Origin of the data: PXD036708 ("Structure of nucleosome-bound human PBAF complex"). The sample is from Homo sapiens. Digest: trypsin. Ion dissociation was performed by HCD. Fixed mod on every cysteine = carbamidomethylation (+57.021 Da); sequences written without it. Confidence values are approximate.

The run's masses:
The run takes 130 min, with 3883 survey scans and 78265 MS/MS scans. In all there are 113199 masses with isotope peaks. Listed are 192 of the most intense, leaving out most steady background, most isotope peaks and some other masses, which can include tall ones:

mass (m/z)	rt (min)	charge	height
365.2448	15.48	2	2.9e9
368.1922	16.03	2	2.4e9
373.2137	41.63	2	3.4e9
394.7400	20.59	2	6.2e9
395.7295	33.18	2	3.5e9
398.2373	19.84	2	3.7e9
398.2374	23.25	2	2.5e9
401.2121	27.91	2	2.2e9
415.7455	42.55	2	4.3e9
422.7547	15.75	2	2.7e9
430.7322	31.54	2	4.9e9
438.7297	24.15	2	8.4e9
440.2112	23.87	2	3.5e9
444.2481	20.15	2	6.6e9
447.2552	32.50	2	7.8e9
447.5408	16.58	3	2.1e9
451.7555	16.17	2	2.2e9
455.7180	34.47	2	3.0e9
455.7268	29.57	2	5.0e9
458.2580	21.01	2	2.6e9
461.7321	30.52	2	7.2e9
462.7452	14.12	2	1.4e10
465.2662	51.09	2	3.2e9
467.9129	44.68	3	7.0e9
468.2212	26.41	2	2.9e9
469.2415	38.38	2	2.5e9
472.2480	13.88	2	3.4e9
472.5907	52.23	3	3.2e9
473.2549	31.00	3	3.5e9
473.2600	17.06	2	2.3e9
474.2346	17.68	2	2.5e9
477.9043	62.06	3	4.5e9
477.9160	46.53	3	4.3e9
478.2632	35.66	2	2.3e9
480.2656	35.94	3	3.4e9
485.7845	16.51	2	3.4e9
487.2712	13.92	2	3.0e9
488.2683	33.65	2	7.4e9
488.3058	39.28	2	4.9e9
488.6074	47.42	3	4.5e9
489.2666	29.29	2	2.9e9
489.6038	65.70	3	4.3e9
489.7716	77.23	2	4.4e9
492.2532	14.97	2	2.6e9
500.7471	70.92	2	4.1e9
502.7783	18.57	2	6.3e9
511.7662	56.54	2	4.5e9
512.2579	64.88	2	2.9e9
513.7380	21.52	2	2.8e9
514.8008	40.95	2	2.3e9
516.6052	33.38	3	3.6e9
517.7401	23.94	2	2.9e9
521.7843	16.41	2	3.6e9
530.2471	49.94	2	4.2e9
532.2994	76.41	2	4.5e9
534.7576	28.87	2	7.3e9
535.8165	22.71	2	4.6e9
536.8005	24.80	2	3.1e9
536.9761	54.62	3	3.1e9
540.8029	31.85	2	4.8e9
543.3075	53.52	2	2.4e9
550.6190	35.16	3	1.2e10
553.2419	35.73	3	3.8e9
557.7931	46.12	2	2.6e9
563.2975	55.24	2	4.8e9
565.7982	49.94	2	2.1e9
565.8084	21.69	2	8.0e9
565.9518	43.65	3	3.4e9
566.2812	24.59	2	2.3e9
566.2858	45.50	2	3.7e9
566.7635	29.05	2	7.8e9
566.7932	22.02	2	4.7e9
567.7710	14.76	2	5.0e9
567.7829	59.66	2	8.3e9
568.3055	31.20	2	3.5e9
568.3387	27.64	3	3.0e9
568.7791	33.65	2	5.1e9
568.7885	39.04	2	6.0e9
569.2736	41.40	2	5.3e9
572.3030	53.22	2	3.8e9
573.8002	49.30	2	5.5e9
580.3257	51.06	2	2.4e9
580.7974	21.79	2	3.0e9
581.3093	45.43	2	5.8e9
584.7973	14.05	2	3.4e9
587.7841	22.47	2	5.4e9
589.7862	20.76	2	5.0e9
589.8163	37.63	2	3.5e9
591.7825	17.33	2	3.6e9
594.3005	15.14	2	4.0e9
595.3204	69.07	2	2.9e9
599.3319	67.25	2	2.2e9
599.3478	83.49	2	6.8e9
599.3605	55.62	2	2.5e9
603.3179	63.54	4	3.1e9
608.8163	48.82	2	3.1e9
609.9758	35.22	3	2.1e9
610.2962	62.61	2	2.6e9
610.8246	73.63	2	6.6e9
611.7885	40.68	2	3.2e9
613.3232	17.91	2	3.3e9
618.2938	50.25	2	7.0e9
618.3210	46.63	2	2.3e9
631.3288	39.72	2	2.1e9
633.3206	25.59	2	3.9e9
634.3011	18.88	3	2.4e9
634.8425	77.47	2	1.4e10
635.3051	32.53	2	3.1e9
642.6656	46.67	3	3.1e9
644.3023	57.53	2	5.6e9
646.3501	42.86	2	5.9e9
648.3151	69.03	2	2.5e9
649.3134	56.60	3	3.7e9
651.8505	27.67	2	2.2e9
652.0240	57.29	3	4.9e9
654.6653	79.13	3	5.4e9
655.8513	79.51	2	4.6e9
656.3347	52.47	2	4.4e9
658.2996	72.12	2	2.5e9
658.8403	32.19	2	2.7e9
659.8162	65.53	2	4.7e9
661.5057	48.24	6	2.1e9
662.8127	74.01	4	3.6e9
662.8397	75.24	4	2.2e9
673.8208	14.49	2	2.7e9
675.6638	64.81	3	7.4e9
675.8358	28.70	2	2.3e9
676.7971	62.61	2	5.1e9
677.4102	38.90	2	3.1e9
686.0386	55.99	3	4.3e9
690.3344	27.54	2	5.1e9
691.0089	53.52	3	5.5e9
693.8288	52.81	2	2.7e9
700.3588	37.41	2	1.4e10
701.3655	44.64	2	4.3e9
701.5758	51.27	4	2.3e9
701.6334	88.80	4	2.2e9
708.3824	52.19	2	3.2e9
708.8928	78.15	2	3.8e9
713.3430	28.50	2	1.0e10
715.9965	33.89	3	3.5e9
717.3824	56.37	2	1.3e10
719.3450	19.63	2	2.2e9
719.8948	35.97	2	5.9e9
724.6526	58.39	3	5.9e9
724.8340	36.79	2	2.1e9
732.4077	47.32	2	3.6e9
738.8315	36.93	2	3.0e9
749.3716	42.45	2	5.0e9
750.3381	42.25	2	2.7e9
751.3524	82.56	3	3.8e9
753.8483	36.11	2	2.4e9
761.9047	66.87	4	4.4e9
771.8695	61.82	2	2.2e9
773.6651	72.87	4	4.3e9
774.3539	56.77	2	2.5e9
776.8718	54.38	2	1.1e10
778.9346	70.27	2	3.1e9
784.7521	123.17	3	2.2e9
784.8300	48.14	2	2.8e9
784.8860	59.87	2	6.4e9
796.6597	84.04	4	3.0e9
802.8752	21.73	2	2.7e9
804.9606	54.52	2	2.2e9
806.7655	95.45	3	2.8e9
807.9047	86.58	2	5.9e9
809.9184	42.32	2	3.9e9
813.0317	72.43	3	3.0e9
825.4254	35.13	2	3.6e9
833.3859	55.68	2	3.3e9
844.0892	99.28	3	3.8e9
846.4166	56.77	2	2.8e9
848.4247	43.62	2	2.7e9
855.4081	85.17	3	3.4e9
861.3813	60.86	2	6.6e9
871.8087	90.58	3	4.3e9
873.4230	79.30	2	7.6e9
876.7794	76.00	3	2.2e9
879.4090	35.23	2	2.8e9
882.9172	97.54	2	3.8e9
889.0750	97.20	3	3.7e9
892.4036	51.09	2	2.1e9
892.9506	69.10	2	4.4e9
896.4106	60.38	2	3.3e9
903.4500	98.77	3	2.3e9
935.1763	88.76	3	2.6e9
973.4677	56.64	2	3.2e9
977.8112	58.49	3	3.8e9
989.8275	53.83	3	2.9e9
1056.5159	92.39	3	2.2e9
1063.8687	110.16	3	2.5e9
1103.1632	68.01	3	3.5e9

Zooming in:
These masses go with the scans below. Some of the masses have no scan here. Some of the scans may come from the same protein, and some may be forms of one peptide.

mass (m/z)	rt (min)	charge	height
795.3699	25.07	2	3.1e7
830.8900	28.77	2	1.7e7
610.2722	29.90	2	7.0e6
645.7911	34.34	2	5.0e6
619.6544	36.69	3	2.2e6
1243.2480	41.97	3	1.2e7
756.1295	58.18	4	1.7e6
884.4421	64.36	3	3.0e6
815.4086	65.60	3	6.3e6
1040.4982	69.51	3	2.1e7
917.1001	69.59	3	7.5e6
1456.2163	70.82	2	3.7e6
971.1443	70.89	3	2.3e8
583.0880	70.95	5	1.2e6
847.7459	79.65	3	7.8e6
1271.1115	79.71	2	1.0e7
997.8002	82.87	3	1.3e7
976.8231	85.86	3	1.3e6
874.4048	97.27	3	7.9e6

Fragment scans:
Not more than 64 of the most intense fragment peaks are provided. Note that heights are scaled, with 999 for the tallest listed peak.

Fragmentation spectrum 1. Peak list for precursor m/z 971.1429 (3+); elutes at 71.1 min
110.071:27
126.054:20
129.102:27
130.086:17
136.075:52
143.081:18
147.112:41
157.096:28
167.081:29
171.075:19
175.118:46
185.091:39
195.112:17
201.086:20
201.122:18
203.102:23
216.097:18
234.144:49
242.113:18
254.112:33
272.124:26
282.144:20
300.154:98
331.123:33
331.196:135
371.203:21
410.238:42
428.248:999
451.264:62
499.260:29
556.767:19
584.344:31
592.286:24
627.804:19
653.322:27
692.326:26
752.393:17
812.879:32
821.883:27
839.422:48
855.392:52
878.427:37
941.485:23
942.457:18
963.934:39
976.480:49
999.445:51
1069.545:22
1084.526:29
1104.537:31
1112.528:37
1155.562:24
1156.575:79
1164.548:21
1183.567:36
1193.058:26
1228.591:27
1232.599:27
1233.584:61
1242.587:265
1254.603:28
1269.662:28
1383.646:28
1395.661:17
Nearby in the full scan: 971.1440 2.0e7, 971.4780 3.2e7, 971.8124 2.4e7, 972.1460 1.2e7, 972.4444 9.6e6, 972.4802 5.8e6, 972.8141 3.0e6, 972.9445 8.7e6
Putative IDs:
* VDRQPSGDSGLAAETSAISQDLEGVPPSK, 0.99
Source protein: B-cell CLL/lymphoma 7 protein family member A (BCL7A, Q4VC05)
Peak annotations:
y4 428.248
b25^2 1242.587
y3 331.196
internal LEG 300.154
y11 1156.575
b25-H2O^2 1233.584
b8 855.392
b10 999.445
y2 234.144
y4-H2O 410.238
y1 147.112
internal PS 185.091
b11 1112.528
b18^2 878.427
b12 1183.567
internal AAE-H2O 254.112
internal SQD 331.123
b17-H2O^2 812.879
y6 584.344
internal PS-H2O 167.081
a11 1084.526
b4 499.260
y3-H2O^2 157.096
b14 1383.646
y12 1269.662
b13 1254.603
y1-H2O 129.102
b17^2 821.883
b24^2 1193.058
internal AAE 272.124
b14^2 692.326
b12^2 592.286
y9 941.485
y10 1069.545
b23^2 1164.548
b3 371.203
internal PPS 282.144
internal AE 201.086
b13^2 627.804
b11^2 556.767
internal SQ 216.097
internal PSG 242.113
internal AA 143.081
internal IS 201.122
y1-NH3 130.086
internal PP 195.112

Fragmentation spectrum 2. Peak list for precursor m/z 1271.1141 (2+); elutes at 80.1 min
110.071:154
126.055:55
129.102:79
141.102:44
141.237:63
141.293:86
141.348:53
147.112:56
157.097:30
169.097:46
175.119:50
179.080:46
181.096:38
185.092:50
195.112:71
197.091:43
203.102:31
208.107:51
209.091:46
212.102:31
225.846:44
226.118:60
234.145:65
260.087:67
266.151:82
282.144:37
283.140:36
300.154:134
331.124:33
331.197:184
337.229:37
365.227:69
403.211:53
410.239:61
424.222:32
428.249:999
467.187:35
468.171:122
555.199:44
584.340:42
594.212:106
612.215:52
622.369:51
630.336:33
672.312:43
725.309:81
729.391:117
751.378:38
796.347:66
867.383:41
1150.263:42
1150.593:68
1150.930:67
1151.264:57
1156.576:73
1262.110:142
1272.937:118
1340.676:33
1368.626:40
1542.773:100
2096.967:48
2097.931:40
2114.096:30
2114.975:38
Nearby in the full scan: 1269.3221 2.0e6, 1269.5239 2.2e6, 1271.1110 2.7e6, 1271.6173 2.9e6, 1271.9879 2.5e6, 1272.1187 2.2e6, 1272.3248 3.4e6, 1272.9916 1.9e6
Compared with scan 1, the neutral mass is about 370.19 Da lighter. The peaks in common include scan 1's y1, y2, y3, y4, y6 and y11.
Putative IDs:
* QPSGDSGLAAETSAISQDLEGVPPSK, 0.90
Source protein: B-cell CLL/lymphoma 7 protein family member A (BCL7A, Q4VC05)
Peak annotations:
y4 428.249
y3 331.197
precursor-H2O^2 1262.110
internal LEG 300.154
b5-NH3 468.171
b8-NH3 725.309
y1-H2O 129.102
y11 1156.576
internal PP 195.112
internal SGD 260.087
b9-NH3 796.347
y2 234.145
y4-H2O 410.239
b2 226.118
y1 147.112
b2-H2O 208.107
internal PS 185.092
b22-NH3 2096.967
b2-NH3 209.091
b6-NH3 555.199
y6 584.340
b10-NH3 867.383
b15-NH3 1368.626
internal PPS 282.144
b5-H2O 467.187
internal SQD 331.124
internal GV 157.097

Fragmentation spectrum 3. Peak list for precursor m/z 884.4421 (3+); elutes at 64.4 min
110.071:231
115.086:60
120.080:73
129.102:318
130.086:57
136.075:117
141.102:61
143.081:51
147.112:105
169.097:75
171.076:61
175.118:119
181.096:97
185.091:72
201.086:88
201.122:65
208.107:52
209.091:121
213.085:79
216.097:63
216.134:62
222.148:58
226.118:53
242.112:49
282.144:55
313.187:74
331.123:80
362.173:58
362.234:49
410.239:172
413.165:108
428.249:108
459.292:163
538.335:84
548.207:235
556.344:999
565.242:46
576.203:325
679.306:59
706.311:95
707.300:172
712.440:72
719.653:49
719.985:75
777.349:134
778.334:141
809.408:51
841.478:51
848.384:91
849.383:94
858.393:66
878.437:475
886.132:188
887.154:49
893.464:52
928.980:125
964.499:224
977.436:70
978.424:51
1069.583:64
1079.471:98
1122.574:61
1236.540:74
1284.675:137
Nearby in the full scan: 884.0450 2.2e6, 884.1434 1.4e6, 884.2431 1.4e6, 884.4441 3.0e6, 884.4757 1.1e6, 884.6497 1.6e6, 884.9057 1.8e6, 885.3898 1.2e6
Putative IDs:
* QPSGD[-18.0106]SGLAAETSAISQDLEGVPPSKK, 0.15
* QPSGDS[-18.0106]GLAAETSAISQDLEGVPPSKK, 0.10
* QPS[-18.0106]GDSGLAAETSAISQDLEGVPPSKK, 0.10
* other, 0.65
The site of the modification is ambiguous.
Source protein: B-cell CLL/lymphoma 7 protein family member A (BCL7A, Q4VC05), if the peptide is right
Peak annotations under the best match:
y5 556.344
precursor-H2O^3 878.437
y1-H2O 129.102
y19^2 964.499
b8-NH3 707.300
internal PPSK 410.239
y4 459.292
b9-NH3 778.334
y12 1284.675
b9-H2O 777.349
y18^2 928.980
b2-NH3 209.091
y1 147.112
b8-H2O 706.311
b10-H2O+i 849.383
b10-H2O 848.384
internal AE 201.086
y5-H2O 538.335
internal SQD 331.123
b14-H2O 1236.540
internal PSK 313.187
internal PS 185.091
b11-H2O 977.436
internal IS 201.122
y10 1069.583
internal SQ 216.097
internal SK 216.134
internal AA-CO 115.086
y1-NH3 130.086
internal PPS 282.144
b2 226.118
b2-H2O 208.107
y17^2 893.464
y25^3 809.408
internal AA 143.081
y8 841.478
internal PSG 242.112

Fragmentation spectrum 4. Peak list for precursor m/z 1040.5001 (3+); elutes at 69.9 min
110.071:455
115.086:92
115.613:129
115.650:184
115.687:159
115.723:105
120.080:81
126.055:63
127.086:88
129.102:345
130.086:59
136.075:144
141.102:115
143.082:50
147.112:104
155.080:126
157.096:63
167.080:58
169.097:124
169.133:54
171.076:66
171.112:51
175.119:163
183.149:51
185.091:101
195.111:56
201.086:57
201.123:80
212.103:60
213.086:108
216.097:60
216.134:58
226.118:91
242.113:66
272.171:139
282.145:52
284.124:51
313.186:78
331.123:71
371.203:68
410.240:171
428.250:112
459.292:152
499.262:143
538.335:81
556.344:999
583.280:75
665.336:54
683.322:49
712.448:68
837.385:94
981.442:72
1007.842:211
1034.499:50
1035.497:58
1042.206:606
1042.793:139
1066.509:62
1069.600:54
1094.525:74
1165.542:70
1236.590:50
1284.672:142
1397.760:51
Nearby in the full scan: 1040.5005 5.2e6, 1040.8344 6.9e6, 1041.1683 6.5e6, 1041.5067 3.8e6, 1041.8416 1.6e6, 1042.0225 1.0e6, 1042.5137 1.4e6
Compared with scan 1, the neutral mass is about 208.07 Da heavier. Shared peaks include that scan's b3, b4 and y1.
Putative IDs:
* VDRQPS[+79.9663]GDSGLAAETSAISQDLEGVPPSKK, 0.80
* VDRQPSGDS[+79.9663]GLAAETSAISQDLEGVPPSKK, 0.10
The site of the modification is ambiguous.
Source protein: B-cell CLL/lymphoma 7 protein family member A (BCL7A, Q4VC05)
Peak annotations under the best match:
y5 556.344
y1-H2O 129.102
precursor-H3PO4^3 1007.842
internal PPSK 410.240
y4 459.292
b4 499.262
y12 1284.672
y1 147.112
b8-H3PO4 837.385
y5-H2O 538.335
internal PSK 313.186
b12-H3PO4^2 583.280
b11-H3PO4 1094.525
b10-H3PO4 981.442
internal SQD 331.123
b3 371.203
y1-NH3 130.086
b6-H3PO4 665.336
internal PPS 282.145
y13 1397.760
b13-H3PO4 1236.590
precursor-H2O^3 1034.499
b14-H3PO4^2 683.322

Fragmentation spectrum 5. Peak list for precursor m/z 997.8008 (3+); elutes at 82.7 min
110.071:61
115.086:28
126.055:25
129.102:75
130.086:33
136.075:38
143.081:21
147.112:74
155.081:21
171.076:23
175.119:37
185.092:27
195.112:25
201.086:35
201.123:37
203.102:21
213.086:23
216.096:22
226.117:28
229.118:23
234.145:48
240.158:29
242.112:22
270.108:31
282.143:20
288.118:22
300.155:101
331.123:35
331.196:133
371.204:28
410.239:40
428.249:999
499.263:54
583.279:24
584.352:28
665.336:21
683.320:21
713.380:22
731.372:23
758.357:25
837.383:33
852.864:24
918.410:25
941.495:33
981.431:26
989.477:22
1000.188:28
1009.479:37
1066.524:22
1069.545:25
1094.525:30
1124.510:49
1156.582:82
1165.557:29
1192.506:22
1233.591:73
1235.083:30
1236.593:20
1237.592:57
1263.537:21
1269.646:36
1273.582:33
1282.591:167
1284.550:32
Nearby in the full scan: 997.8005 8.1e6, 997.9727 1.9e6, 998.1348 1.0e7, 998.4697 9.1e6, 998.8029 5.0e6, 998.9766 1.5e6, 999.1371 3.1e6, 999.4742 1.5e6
Compared with scan 1, the neutral mass is about 79.97 Da heavier. Shared peaks include scan 1's y1, y2, y3, y4, y9, y10, y11 and y12. Shifted by that mass, divided by the ion's charge: that scan's b11 to 1192.506, b12 to 1263.537, b18^2 to 918.410, b25^2 to 1282.591.
Putative IDs:
* VDRQPS[+79.9663]GDSGLAAETSAISQDLEGVPPSK, 0.80
* VDRQPSGDS[+79.9663]GLAAETSAISQDLEGVPPSK, 0.15
The site of the modification is ambiguous.
Source protein: B-cell CLL/lymphoma 7 protein family member A (BCL7A, Q4VC05)
Peak annotations under the best match:
y4 428.249
b25^2 1282.591
y3 331.196
internal LEG 300.155
y11 1156.582
y1-H2O 129.102
y1 147.112
b25-H3PO4^2 1233.591
b4 499.263
y2 234.145
y4-H2O 410.239
internal IS 201.123
y12 1269.646
internal SQD 331.123
internal AE 201.086
b25-H2O^2 1273.582
y9 941.495
y1-NH3 130.086
b8-H3PO4 837.383
b11-H3PO4 1094.525
b12-H3PO4 1165.557
b3 371.204
internal AA-CO 115.086
internal QP 226.117
internal PS 185.092
b10-H3PO4 981.431
b18^2 918.410
y10 1069.545
internal PP 195.112
b17-H2O^2 852.864
b12-H3PO4^2 583.279
internal DL 229.118
y7 713.380
internal SQ 216.096
b11 1192.506
b14-H3PO4^2 683.320
b6-H3PO4 665.336
b12 1263.537
internal AA 143.081
internal PPS 282.143
b13-H3PO4 1236.593

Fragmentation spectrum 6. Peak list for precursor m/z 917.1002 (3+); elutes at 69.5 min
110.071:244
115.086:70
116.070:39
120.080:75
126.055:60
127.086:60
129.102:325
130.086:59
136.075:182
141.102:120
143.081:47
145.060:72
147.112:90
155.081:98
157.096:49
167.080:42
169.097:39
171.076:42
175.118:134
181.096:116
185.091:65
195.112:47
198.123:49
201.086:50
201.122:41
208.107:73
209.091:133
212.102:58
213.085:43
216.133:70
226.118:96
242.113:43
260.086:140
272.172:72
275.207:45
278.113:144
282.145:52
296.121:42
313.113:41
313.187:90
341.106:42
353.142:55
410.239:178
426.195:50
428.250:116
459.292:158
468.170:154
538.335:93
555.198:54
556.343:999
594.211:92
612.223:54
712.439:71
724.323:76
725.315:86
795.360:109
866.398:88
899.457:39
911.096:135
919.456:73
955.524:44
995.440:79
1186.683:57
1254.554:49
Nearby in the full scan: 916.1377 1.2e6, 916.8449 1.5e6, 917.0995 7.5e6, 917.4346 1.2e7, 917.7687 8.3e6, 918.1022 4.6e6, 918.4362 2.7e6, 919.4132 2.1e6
Putative IDs:
* QPSGDSGLAAETSAIS[+79.9663]QDLEGVPPSKK, 0.35
* QPSGDSGLAAETS[+79.9663]AISQDLEGVPPSKK, 0.20
* other, 0.45
The site of the modification is ambiguous.
Source protein: B-cell CLL/lymphoma 7 protein family member A (BCL7A, Q4VC05), if the peptide is right
Peak annotations under the best match:
y5 556.343
y1-H2O 129.102
internal PPSK 410.239
y4 459.292
b5-NH3 468.170
internal SGD 260.086
precursor-H2O^3 911.096
b2-NH3 209.091
b9-H2O 795.360
b2 226.118
y5-H2O 538.335
y1 147.112
internal PSK 313.187
b10-H2O 866.398
b8-NH3 725.315
b11-H2O 995.440
b8-H2O 724.323
b2-H2O 208.107
internal SG 145.060
y7 712.439
internal SK 216.133
internal AA-CO 115.086
internal PS 185.091
y1-NH3 130.086
b4-NH3 353.142
b6-NH3 555.198
b7-NH3 612.223
internal PPS 282.145
internal AE 201.086
b14-H2O 1254.554
internal GV 157.096
a2 198.123
internal PP 195.112
internal AA 143.081
y2 275.207
internal PSG 242.113
internal PS-H2O 167.080
b3-NH3 296.121

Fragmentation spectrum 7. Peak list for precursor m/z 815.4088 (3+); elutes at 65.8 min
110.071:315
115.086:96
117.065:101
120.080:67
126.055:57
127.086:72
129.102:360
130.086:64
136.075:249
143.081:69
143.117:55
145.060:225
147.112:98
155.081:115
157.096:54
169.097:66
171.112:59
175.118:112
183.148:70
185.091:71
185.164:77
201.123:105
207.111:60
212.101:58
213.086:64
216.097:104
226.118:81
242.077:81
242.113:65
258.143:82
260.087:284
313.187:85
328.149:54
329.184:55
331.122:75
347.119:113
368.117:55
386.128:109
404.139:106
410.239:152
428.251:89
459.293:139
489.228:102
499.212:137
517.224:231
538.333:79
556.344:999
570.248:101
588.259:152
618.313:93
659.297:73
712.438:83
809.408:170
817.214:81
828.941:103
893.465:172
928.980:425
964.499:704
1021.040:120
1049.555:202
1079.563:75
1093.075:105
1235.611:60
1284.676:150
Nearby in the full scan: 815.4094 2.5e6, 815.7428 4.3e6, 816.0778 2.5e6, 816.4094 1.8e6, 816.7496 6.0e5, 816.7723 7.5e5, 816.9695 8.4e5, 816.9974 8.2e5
Putative IDs:
* SGDSGLAAETSAISQDLEGVPPSKK, 0.99
Source protein: B-cell CLL/lymphoma 7 protein family member A (BCL7A, Q4VC05)
Peak annotations:
y5 556.344
y19^2 964.499
y18^2 928.980
y1-H2O 129.102
b3 260.087
b6 517.224
b2 145.060
y21^2 1049.555
y17^2 893.465
precursor-H2O^3 809.408
internal PPSK 410.239
b7 588.259
y12 1284.676
y4 459.293
b6-H2O 499.212
y20^2 1021.040
b4 347.119
b5-H2O 386.128
b5 404.139
internal IS 201.123
y22^2 1093.075
internal SQ 216.097
y16^2 828.941
a6 489.228
b7-H2O 570.248
a2 117.065
y1 147.112
internal AA-CO 115.086
internal PSK 313.187
y7 712.438
internal SGL 258.143
b3-H2O 242.077
y5-H2O 538.333
internal SQD 331.122
b8 659.297
internal PS 185.091
internal AA 143.081
y1-NH3 130.086
internal GL 171.112
internal ISQ 329.184
internal GL-CO 143.117
internal GV 157.096

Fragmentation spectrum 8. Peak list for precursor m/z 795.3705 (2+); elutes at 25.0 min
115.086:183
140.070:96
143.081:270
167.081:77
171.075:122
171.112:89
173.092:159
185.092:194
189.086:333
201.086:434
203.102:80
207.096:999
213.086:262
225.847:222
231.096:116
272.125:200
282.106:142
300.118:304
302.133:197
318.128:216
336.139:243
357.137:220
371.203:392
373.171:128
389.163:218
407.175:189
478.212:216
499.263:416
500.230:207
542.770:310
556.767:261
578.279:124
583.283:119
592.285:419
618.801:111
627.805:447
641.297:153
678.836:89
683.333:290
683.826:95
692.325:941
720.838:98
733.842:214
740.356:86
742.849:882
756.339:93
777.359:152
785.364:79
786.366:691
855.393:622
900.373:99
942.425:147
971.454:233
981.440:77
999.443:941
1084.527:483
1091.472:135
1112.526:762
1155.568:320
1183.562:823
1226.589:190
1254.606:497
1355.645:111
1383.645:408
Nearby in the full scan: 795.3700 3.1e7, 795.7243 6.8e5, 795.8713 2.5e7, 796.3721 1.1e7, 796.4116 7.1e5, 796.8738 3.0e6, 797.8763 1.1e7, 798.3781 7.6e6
Relative to scan 1, this peptide measures about 1321.68 Da lighter. Shared peaks include that scan's b11, b11^2, b12, b12^2, b13, b13^2, b14 and b14^2.
Putative IDs:
* VDRQPSGDSGLAAETS, 0.99
Source protein: B-cell CLL/lymphoma 7 protein family member A (BCL7A, Q4VC05)
Peak annotations:
y2 207.096
b14^2 692.325
b10 999.443
b15^2 742.849
b12 1183.562
b11 1112.526
precursor-H2O^2 786.366
b8 855.393
b13 1254.606
a11 1084.527
b13^2 627.805
internal AE 201.086
b12^2 592.285
b4 499.263
b14 1383.645
b3 371.203
y2-H2O 189.086
a12 1155.568
internal AA 143.081
internal ET-H2O 213.086
b11^2 556.767
y3 336.139
a10 971.454
internal PSGD 357.137
y4-H2O 389.163
y5 478.212
y3-H2O 318.128
b15-H2O^2 733.842
b10^2 500.230
internal AAE 272.125
internal AET 302.133
internal PS 185.092
y4 407.175
internal AA-CO 115.086
internal AE-CO 173.092
b9 942.425
y12 1091.472
internal DSGL 373.171
b12-H2O^2 583.283
internal ET 231.096
a14 1355.645
b13-H2O^2 618.801
internal GL 171.112
internal ET-CO 203.102
b10-H2O 981.440
internal PS-H2O 167.081

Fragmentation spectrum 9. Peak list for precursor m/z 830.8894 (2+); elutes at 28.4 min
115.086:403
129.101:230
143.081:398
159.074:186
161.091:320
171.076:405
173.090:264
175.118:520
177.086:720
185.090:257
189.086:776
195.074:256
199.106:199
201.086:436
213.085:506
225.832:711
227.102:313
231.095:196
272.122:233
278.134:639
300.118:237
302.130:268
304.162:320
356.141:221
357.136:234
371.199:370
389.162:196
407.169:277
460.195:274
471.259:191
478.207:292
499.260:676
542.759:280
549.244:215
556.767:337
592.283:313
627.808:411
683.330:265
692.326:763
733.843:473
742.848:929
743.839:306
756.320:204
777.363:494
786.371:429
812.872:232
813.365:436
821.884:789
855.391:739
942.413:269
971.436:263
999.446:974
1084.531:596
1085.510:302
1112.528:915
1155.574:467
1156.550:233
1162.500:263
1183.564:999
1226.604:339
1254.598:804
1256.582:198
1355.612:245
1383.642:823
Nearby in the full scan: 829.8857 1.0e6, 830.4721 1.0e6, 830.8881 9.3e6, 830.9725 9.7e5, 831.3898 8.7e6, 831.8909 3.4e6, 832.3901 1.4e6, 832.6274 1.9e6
Compared with scan 8, this peptide measures about 71.04 Da heavier. Recurring here: scan 8's b11^2, b12, b12^2, b13, b13^2, b14, b14^2 and b15^2. Shifted by that mass: scan 8's y2 to 278.134 (y3 here), y3 to 407.169 (y4 here), y4 to 478.207 (y5 here), y5 to 549.244 (y6 here), y12 to 1162.500 (y13 here).
Putative IDs:
* VDRQPSGDSGLAAETSA, 0.99
Source protein: B-cell CLL/lymphoma 7 protein family member A (BCL7A, Q4VC05)
Peak annotations:
b12 1183.564
b10 999.446
b15^2 742.848
b11 1112.528
b14 1383.642
b13 1254.598
precursor-H2O^2 821.884
internal TS 189.086
b14^2 692.326
b8 855.391
y2 177.086
b4 499.260
y3 278.134
a11 1084.531
internal ET-H2O 213.085
b16-H2O^2 777.363
b15-H2O^2 733.843
a12 1155.574
internal AE 201.086
b16^2 786.371
b13^2 627.808
internal TS-H2O 171.076
internal AA-CO 115.086
internal AA 143.081
b3 371.199
a13 1226.604
b11^2 556.767
internal TS-CO 161.091
b12^2 592.283
y5 478.207
y4 407.169
y5-H2O 460.195
b9 942.413
internal AE-CO 173.090
y13 1162.500
internal PS 185.090
internal PSGD 357.136
internal AAE 272.122
y6 549.244
internal ET 231.095
y4-H2O 389.162
y2-H2O 159.074

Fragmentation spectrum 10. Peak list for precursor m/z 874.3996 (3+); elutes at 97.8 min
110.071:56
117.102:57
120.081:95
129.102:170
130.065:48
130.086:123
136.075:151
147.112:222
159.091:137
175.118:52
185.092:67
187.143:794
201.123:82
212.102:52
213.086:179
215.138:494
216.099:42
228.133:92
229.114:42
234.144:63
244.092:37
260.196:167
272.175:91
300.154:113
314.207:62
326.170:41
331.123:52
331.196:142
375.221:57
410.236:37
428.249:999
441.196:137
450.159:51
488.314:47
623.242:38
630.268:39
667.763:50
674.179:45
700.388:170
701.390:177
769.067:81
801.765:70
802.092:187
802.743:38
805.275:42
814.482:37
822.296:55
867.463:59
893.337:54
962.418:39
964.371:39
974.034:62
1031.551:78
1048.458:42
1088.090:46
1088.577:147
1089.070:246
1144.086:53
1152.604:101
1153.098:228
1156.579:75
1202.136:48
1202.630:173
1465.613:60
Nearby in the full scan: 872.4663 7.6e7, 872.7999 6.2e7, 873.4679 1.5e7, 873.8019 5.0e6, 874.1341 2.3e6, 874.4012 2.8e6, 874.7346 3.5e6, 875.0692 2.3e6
Compared with scan 2, this peptide measures about 79.96 Da heavier. Recurring here: scan 2's y1, y2, y3, y4 and y11.
Putative IDs:
* QPSGDS[+79.9663]GLAAETSAISQDLEGVPPSK, 0.55
* QPS[+79.9663]GDSGLAAETSAISQDLEGVPPSK, 0.30
* other, 0.15
The site of the modification is ambiguous.
Source protein: B-cell CLL/lymphoma 7 protein family member A (BCL7A, Q4VC05)
Peak annotations under the best match:
y4 428.249
y1 147.112
y1-H2O 129.102
y3 331.196
y1-NH3 130.086
internal LEG 300.154
y11 1156.579
y2 234.144
b15 1465.613
b8 822.296
b9 893.337
internal SQD 331.123
b8-NH3 805.275
b10 964.371
y4-H2O 410.236

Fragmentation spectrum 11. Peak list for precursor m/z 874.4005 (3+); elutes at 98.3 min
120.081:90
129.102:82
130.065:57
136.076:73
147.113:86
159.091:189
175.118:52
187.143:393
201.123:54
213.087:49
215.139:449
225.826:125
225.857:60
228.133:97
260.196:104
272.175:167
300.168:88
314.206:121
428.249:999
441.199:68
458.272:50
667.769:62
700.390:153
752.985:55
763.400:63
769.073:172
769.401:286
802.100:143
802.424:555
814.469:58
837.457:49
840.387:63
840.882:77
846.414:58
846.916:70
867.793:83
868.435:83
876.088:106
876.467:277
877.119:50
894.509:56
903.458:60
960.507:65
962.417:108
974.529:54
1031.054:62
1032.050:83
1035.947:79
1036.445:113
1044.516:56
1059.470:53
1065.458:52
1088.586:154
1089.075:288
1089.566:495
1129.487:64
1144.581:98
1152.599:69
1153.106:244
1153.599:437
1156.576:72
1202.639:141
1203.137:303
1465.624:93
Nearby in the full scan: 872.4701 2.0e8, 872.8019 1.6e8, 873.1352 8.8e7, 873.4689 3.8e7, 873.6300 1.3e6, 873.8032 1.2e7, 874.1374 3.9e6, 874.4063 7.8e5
Putative IDs: no peptide assigned

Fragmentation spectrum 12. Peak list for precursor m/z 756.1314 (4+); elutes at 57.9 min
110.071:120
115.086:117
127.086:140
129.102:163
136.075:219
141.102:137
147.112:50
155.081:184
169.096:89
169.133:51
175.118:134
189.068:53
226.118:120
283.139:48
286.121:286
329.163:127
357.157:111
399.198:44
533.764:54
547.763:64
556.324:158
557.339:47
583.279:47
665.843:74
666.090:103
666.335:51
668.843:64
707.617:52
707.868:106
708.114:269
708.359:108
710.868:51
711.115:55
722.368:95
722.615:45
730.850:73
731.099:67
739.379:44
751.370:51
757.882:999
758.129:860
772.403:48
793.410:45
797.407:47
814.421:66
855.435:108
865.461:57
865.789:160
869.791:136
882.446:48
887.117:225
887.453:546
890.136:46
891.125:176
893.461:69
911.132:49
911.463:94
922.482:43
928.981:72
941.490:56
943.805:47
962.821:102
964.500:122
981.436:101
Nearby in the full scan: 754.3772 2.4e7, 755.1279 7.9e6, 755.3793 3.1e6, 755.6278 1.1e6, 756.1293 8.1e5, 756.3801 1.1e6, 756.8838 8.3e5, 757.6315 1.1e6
Putative IDs:
* VD[-18.0106]RQPSGDSGLAAETSAISQDLEGVPPSKK, 0.15
* VDRQPS[-18.0106]GDSGLAAETSAISQDLEGVPPSKK, 0.10
* VDRQPSGD[-18.0106]SGLAAETSAISQDLEGVPPSKK, 0.10
* VDRQPSGDS[-18.0106]GLAAETSAISQDLEGVPPSKK, 0.05
* other, 0.60
The site of the modification is ambiguous.
Source protein: B-cell CLL/lymphoma 7 protein family member A (BCL7A, Q4VC05), if the peptide is right
Peak annotations under the best match:
y1-H2O 129.102
y19^2 964.500
b10 981.436
a2 169.096
y18^2 928.981
y17^2 893.461
b11^2 547.763
y1 147.112
b12^2 583.279

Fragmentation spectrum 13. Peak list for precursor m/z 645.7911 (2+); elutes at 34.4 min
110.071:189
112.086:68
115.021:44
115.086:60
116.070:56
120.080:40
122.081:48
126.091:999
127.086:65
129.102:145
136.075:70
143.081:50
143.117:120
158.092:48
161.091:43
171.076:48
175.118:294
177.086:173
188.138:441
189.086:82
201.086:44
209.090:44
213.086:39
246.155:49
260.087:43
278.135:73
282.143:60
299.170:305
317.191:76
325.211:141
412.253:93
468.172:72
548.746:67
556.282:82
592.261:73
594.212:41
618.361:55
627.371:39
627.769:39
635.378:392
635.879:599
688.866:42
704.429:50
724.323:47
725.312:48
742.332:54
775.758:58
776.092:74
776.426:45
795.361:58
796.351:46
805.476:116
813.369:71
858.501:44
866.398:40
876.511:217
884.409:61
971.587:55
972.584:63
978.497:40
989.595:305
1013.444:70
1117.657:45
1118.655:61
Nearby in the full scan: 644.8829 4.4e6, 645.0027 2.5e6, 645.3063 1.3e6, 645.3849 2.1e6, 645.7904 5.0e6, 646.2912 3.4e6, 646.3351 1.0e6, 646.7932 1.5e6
Compared with scan 9, this peptide measures about 370.20 Da lighter. The peaks in common include scan 9's y2 and y3. Moved by the same mass: scan 9's b11 to 742.332 (b8 here), b12 to 813.369 (b9 here), b13 to 884.409 (b10 here), b14 to 1013.444 (b11 here).
Putative IDs:
* QPSGDSGLAAETSA, 0.90
Source protein: B-cell CLL/lymphoma 7 protein family member A (BCL7A, Q4VC05)
Peak annotations:
y2 177.086
y3 278.135
b5-NH3 468.172
b9 813.369
b11 1013.444
b10 884.409
b9-H2O 795.361
b8 742.332
b8-NH3 725.312
b8-H2O 724.323
b9-NH3 796.351
b2-NH3 209.090
b10-H2O 866.398

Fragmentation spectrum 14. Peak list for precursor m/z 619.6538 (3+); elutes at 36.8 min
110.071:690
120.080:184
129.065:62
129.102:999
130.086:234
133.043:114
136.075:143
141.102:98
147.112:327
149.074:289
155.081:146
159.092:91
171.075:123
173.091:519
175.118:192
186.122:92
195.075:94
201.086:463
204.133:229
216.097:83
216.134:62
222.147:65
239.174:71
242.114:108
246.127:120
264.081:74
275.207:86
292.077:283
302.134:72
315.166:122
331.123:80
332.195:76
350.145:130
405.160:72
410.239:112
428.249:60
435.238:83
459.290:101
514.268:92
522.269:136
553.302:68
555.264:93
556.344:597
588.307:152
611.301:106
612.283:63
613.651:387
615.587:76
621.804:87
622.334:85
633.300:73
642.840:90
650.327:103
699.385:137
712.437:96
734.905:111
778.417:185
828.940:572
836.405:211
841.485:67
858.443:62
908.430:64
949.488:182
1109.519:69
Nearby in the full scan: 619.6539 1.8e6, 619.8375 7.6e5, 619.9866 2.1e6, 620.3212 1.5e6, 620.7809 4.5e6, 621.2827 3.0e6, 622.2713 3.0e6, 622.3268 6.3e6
Compared with scan 7, this peptide measures about 587.27 Da lighter. Shared peaks include that scan's y1, y4, y5, y7 and y16^2.
Putative IDs:
* AETSAISQDLEGVPPSKK, 0.99
Source protein: B-cell CLL/lymphoma 7 protein family member A (BCL7A, Q4VC05)
Peak annotations:
y1-H2O 129.102
y5 556.344
y16^2 828.940
a2 173.091
b2 201.086
precursor-H2O^3 613.651
y1 147.112
y1-NH3 130.086
y15^2 778.417
y13^2 699.385
internal PPSK 410.239
y14^2 734.905
y4 459.290
y7 712.437
y12^2 642.840
y2 275.207
internal SQD 331.123
b3 302.134

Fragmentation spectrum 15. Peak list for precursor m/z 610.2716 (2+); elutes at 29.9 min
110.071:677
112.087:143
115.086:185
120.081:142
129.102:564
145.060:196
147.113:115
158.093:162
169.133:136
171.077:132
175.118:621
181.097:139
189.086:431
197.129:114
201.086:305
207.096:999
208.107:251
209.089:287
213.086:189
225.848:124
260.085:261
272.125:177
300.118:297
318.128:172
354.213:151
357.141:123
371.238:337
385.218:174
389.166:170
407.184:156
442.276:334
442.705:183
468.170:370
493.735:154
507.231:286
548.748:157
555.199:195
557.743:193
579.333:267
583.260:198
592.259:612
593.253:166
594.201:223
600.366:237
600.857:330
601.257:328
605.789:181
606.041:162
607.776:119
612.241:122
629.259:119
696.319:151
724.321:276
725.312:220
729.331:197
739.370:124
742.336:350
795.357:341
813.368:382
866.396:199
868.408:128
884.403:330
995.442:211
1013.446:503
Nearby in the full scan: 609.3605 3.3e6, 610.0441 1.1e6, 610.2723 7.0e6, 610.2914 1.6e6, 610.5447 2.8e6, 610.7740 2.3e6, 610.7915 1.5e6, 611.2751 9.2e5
Compared with scan 13, the neutral mass is about 71.04 Da lighter. The peaks in common include scan 13's b8, b9, b10 and b11. Shifted by that mass: scan 13's y3 to 207.096 (y2 here).
Putative IDs:
* QPSGDSGLAAETS, 0.90
Source protein: B-cell CLL/lymphoma 7 protein family member A (BCL7A, Q4VC05)
Peak annotations:
y2 207.096
b11 1013.446
y2-H2O 189.086
b9 813.368
b5-NH3 468.170
b8 742.336
b9-H2O 795.357
b10 884.403
precursor-H2O^2 601.257
b2-NH3 209.089
b8-H2O 724.321
internal SGD 260.085
b2-H2O 208.107
b8-NH3 725.312
b11-H2O 995.442
b10-H2O 866.396
b6-NH3 555.199
y3-H2O 318.128
y4-H2O 389.166
y4 407.184
internal PSGD 357.141
b7 629.259

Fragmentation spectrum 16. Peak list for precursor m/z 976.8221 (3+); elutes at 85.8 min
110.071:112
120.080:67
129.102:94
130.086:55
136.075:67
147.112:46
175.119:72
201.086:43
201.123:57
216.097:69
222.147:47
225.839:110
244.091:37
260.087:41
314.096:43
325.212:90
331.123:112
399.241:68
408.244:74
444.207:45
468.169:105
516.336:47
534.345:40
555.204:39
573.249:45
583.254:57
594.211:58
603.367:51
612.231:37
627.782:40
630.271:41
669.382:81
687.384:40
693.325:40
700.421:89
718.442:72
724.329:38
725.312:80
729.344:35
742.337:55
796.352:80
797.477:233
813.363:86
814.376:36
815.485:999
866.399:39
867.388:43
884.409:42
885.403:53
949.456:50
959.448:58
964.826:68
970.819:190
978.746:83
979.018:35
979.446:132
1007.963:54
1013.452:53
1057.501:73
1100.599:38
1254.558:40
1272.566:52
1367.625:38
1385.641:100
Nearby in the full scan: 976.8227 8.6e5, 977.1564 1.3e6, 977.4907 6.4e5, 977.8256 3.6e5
Against scan 2, the neutral mass is about 387.23 Da heavier. The peaks in common include that scan's y1. Moved by the same mass: that scan's y3 to 718.442 (y6 here), y4 to 815.485 (y7 here).
Putative IDs:
* QPSGDSGLAAETSAISQDLEGVPPSKKMK, 0.90
Source protein: B-cell CLL/lymphoma 7 protein family member A (BCL7A, Q4VC05)
Peak annotations:
y7 815.485
y7-H2O 797.477
precursor-H2O^3 970.819
internal SQD 331.123
b5-NH3 468.169
b15 1385.641
y1-H2O 129.102
y6-H2O 700.421
b9 813.363
b9-NH3 796.352
b8-NH3 725.312
y7^2 408.244
y6 718.442
internal SQ 216.097
y7-H2O^2 399.241
internal IS 201.123
y1-NH3 130.086
b8 742.337
b11 1013.452
b14 1272.566
y5-H2O 603.367
y4-H2O 516.336
y1 147.112
internal ISQD 444.207
internal AE 201.086
b10-NH3 867.388
b10 884.409
internal SGD 260.087
b14-H2O 1254.558
y4 534.345
b6-NH3 555.204
b10-H2O 866.399
y10 1100.599
b8-H2O 724.329
b15-H2O 1367.625
internal QD 244.091
b7-NH3 612.231

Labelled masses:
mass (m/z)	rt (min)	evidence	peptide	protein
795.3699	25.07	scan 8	VDRQPSGDSGLAAETS	BCL7A
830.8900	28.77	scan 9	VDRQPSGDSGLAAETSA	BCL7A
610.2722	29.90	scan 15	QPSGDSGLAAETS	BCL7A
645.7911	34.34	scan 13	QPSGDSGLAAETSA	BCL7A
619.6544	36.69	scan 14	AETSAISQDLEGVPPSKK	BCL7A
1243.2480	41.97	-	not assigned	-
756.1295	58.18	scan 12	VD[-18.0106]RQPSGDSGLAAETSAISQDLEGVPPSKK (only a guess)	BCL7A, if the peptide is right
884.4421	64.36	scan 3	QPSGD[-18.0106]SGLAAETSAISQDLEGVPPSKK (only a guess)	BCL7A, if the peptide is right
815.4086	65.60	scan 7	SGDSGLAAETSAISQDLEGVPPSKK	BCL7A
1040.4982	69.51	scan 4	VDRQPS[+79.9663]GDSGLAAETSAISQDLEGVPPSKK (site uncertain)	BCL7A
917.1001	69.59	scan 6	QPSGDSGLAAETSAIS[+79.9663]QDLEGVPPSKK (only a guess)	BCL7A, if the peptide is right
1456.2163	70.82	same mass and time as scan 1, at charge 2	VDRQPSGDSGLAAETSAISQDLEGVPPSK	BCL7A
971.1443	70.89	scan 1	VDRQPSGDSGLAAETSAISQDLEGVPPSK	BCL7A
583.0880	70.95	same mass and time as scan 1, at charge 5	VDRQPSGDSGLAAETSAISQDLEGVPPSK	BCL7A
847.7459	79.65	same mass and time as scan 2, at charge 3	QPSGDSGLAAETSAISQDLEGVPPSK	BCL7A
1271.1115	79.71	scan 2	QPSGDSGLAAETSAISQDLEGVPPSK	BCL7A
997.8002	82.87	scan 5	VDRQPS[+79.9663]GDSGLAAETSAISQDLEGVPPSK (site uncertain)	BCL7A
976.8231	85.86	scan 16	QPSGDSGLAAETSAISQDLEGVPPSKKMK	BCL7A
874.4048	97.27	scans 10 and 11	QPSGDS[+79.9663]GLAAETSAISQDLEGVPPSK (site uncertain)	BCL7A

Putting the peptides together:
- Scans 1, 2, 4, 5, 7, 8, 9, 10, 13, 14, 15 and 16: 10 peptides of B-cell CLL/lymphoma 7 protein family member A (BCL7A, Q4VC05). These scans cover residues 168-199 of its 210 residues. Scans 3, 6 and 12 may belong here too.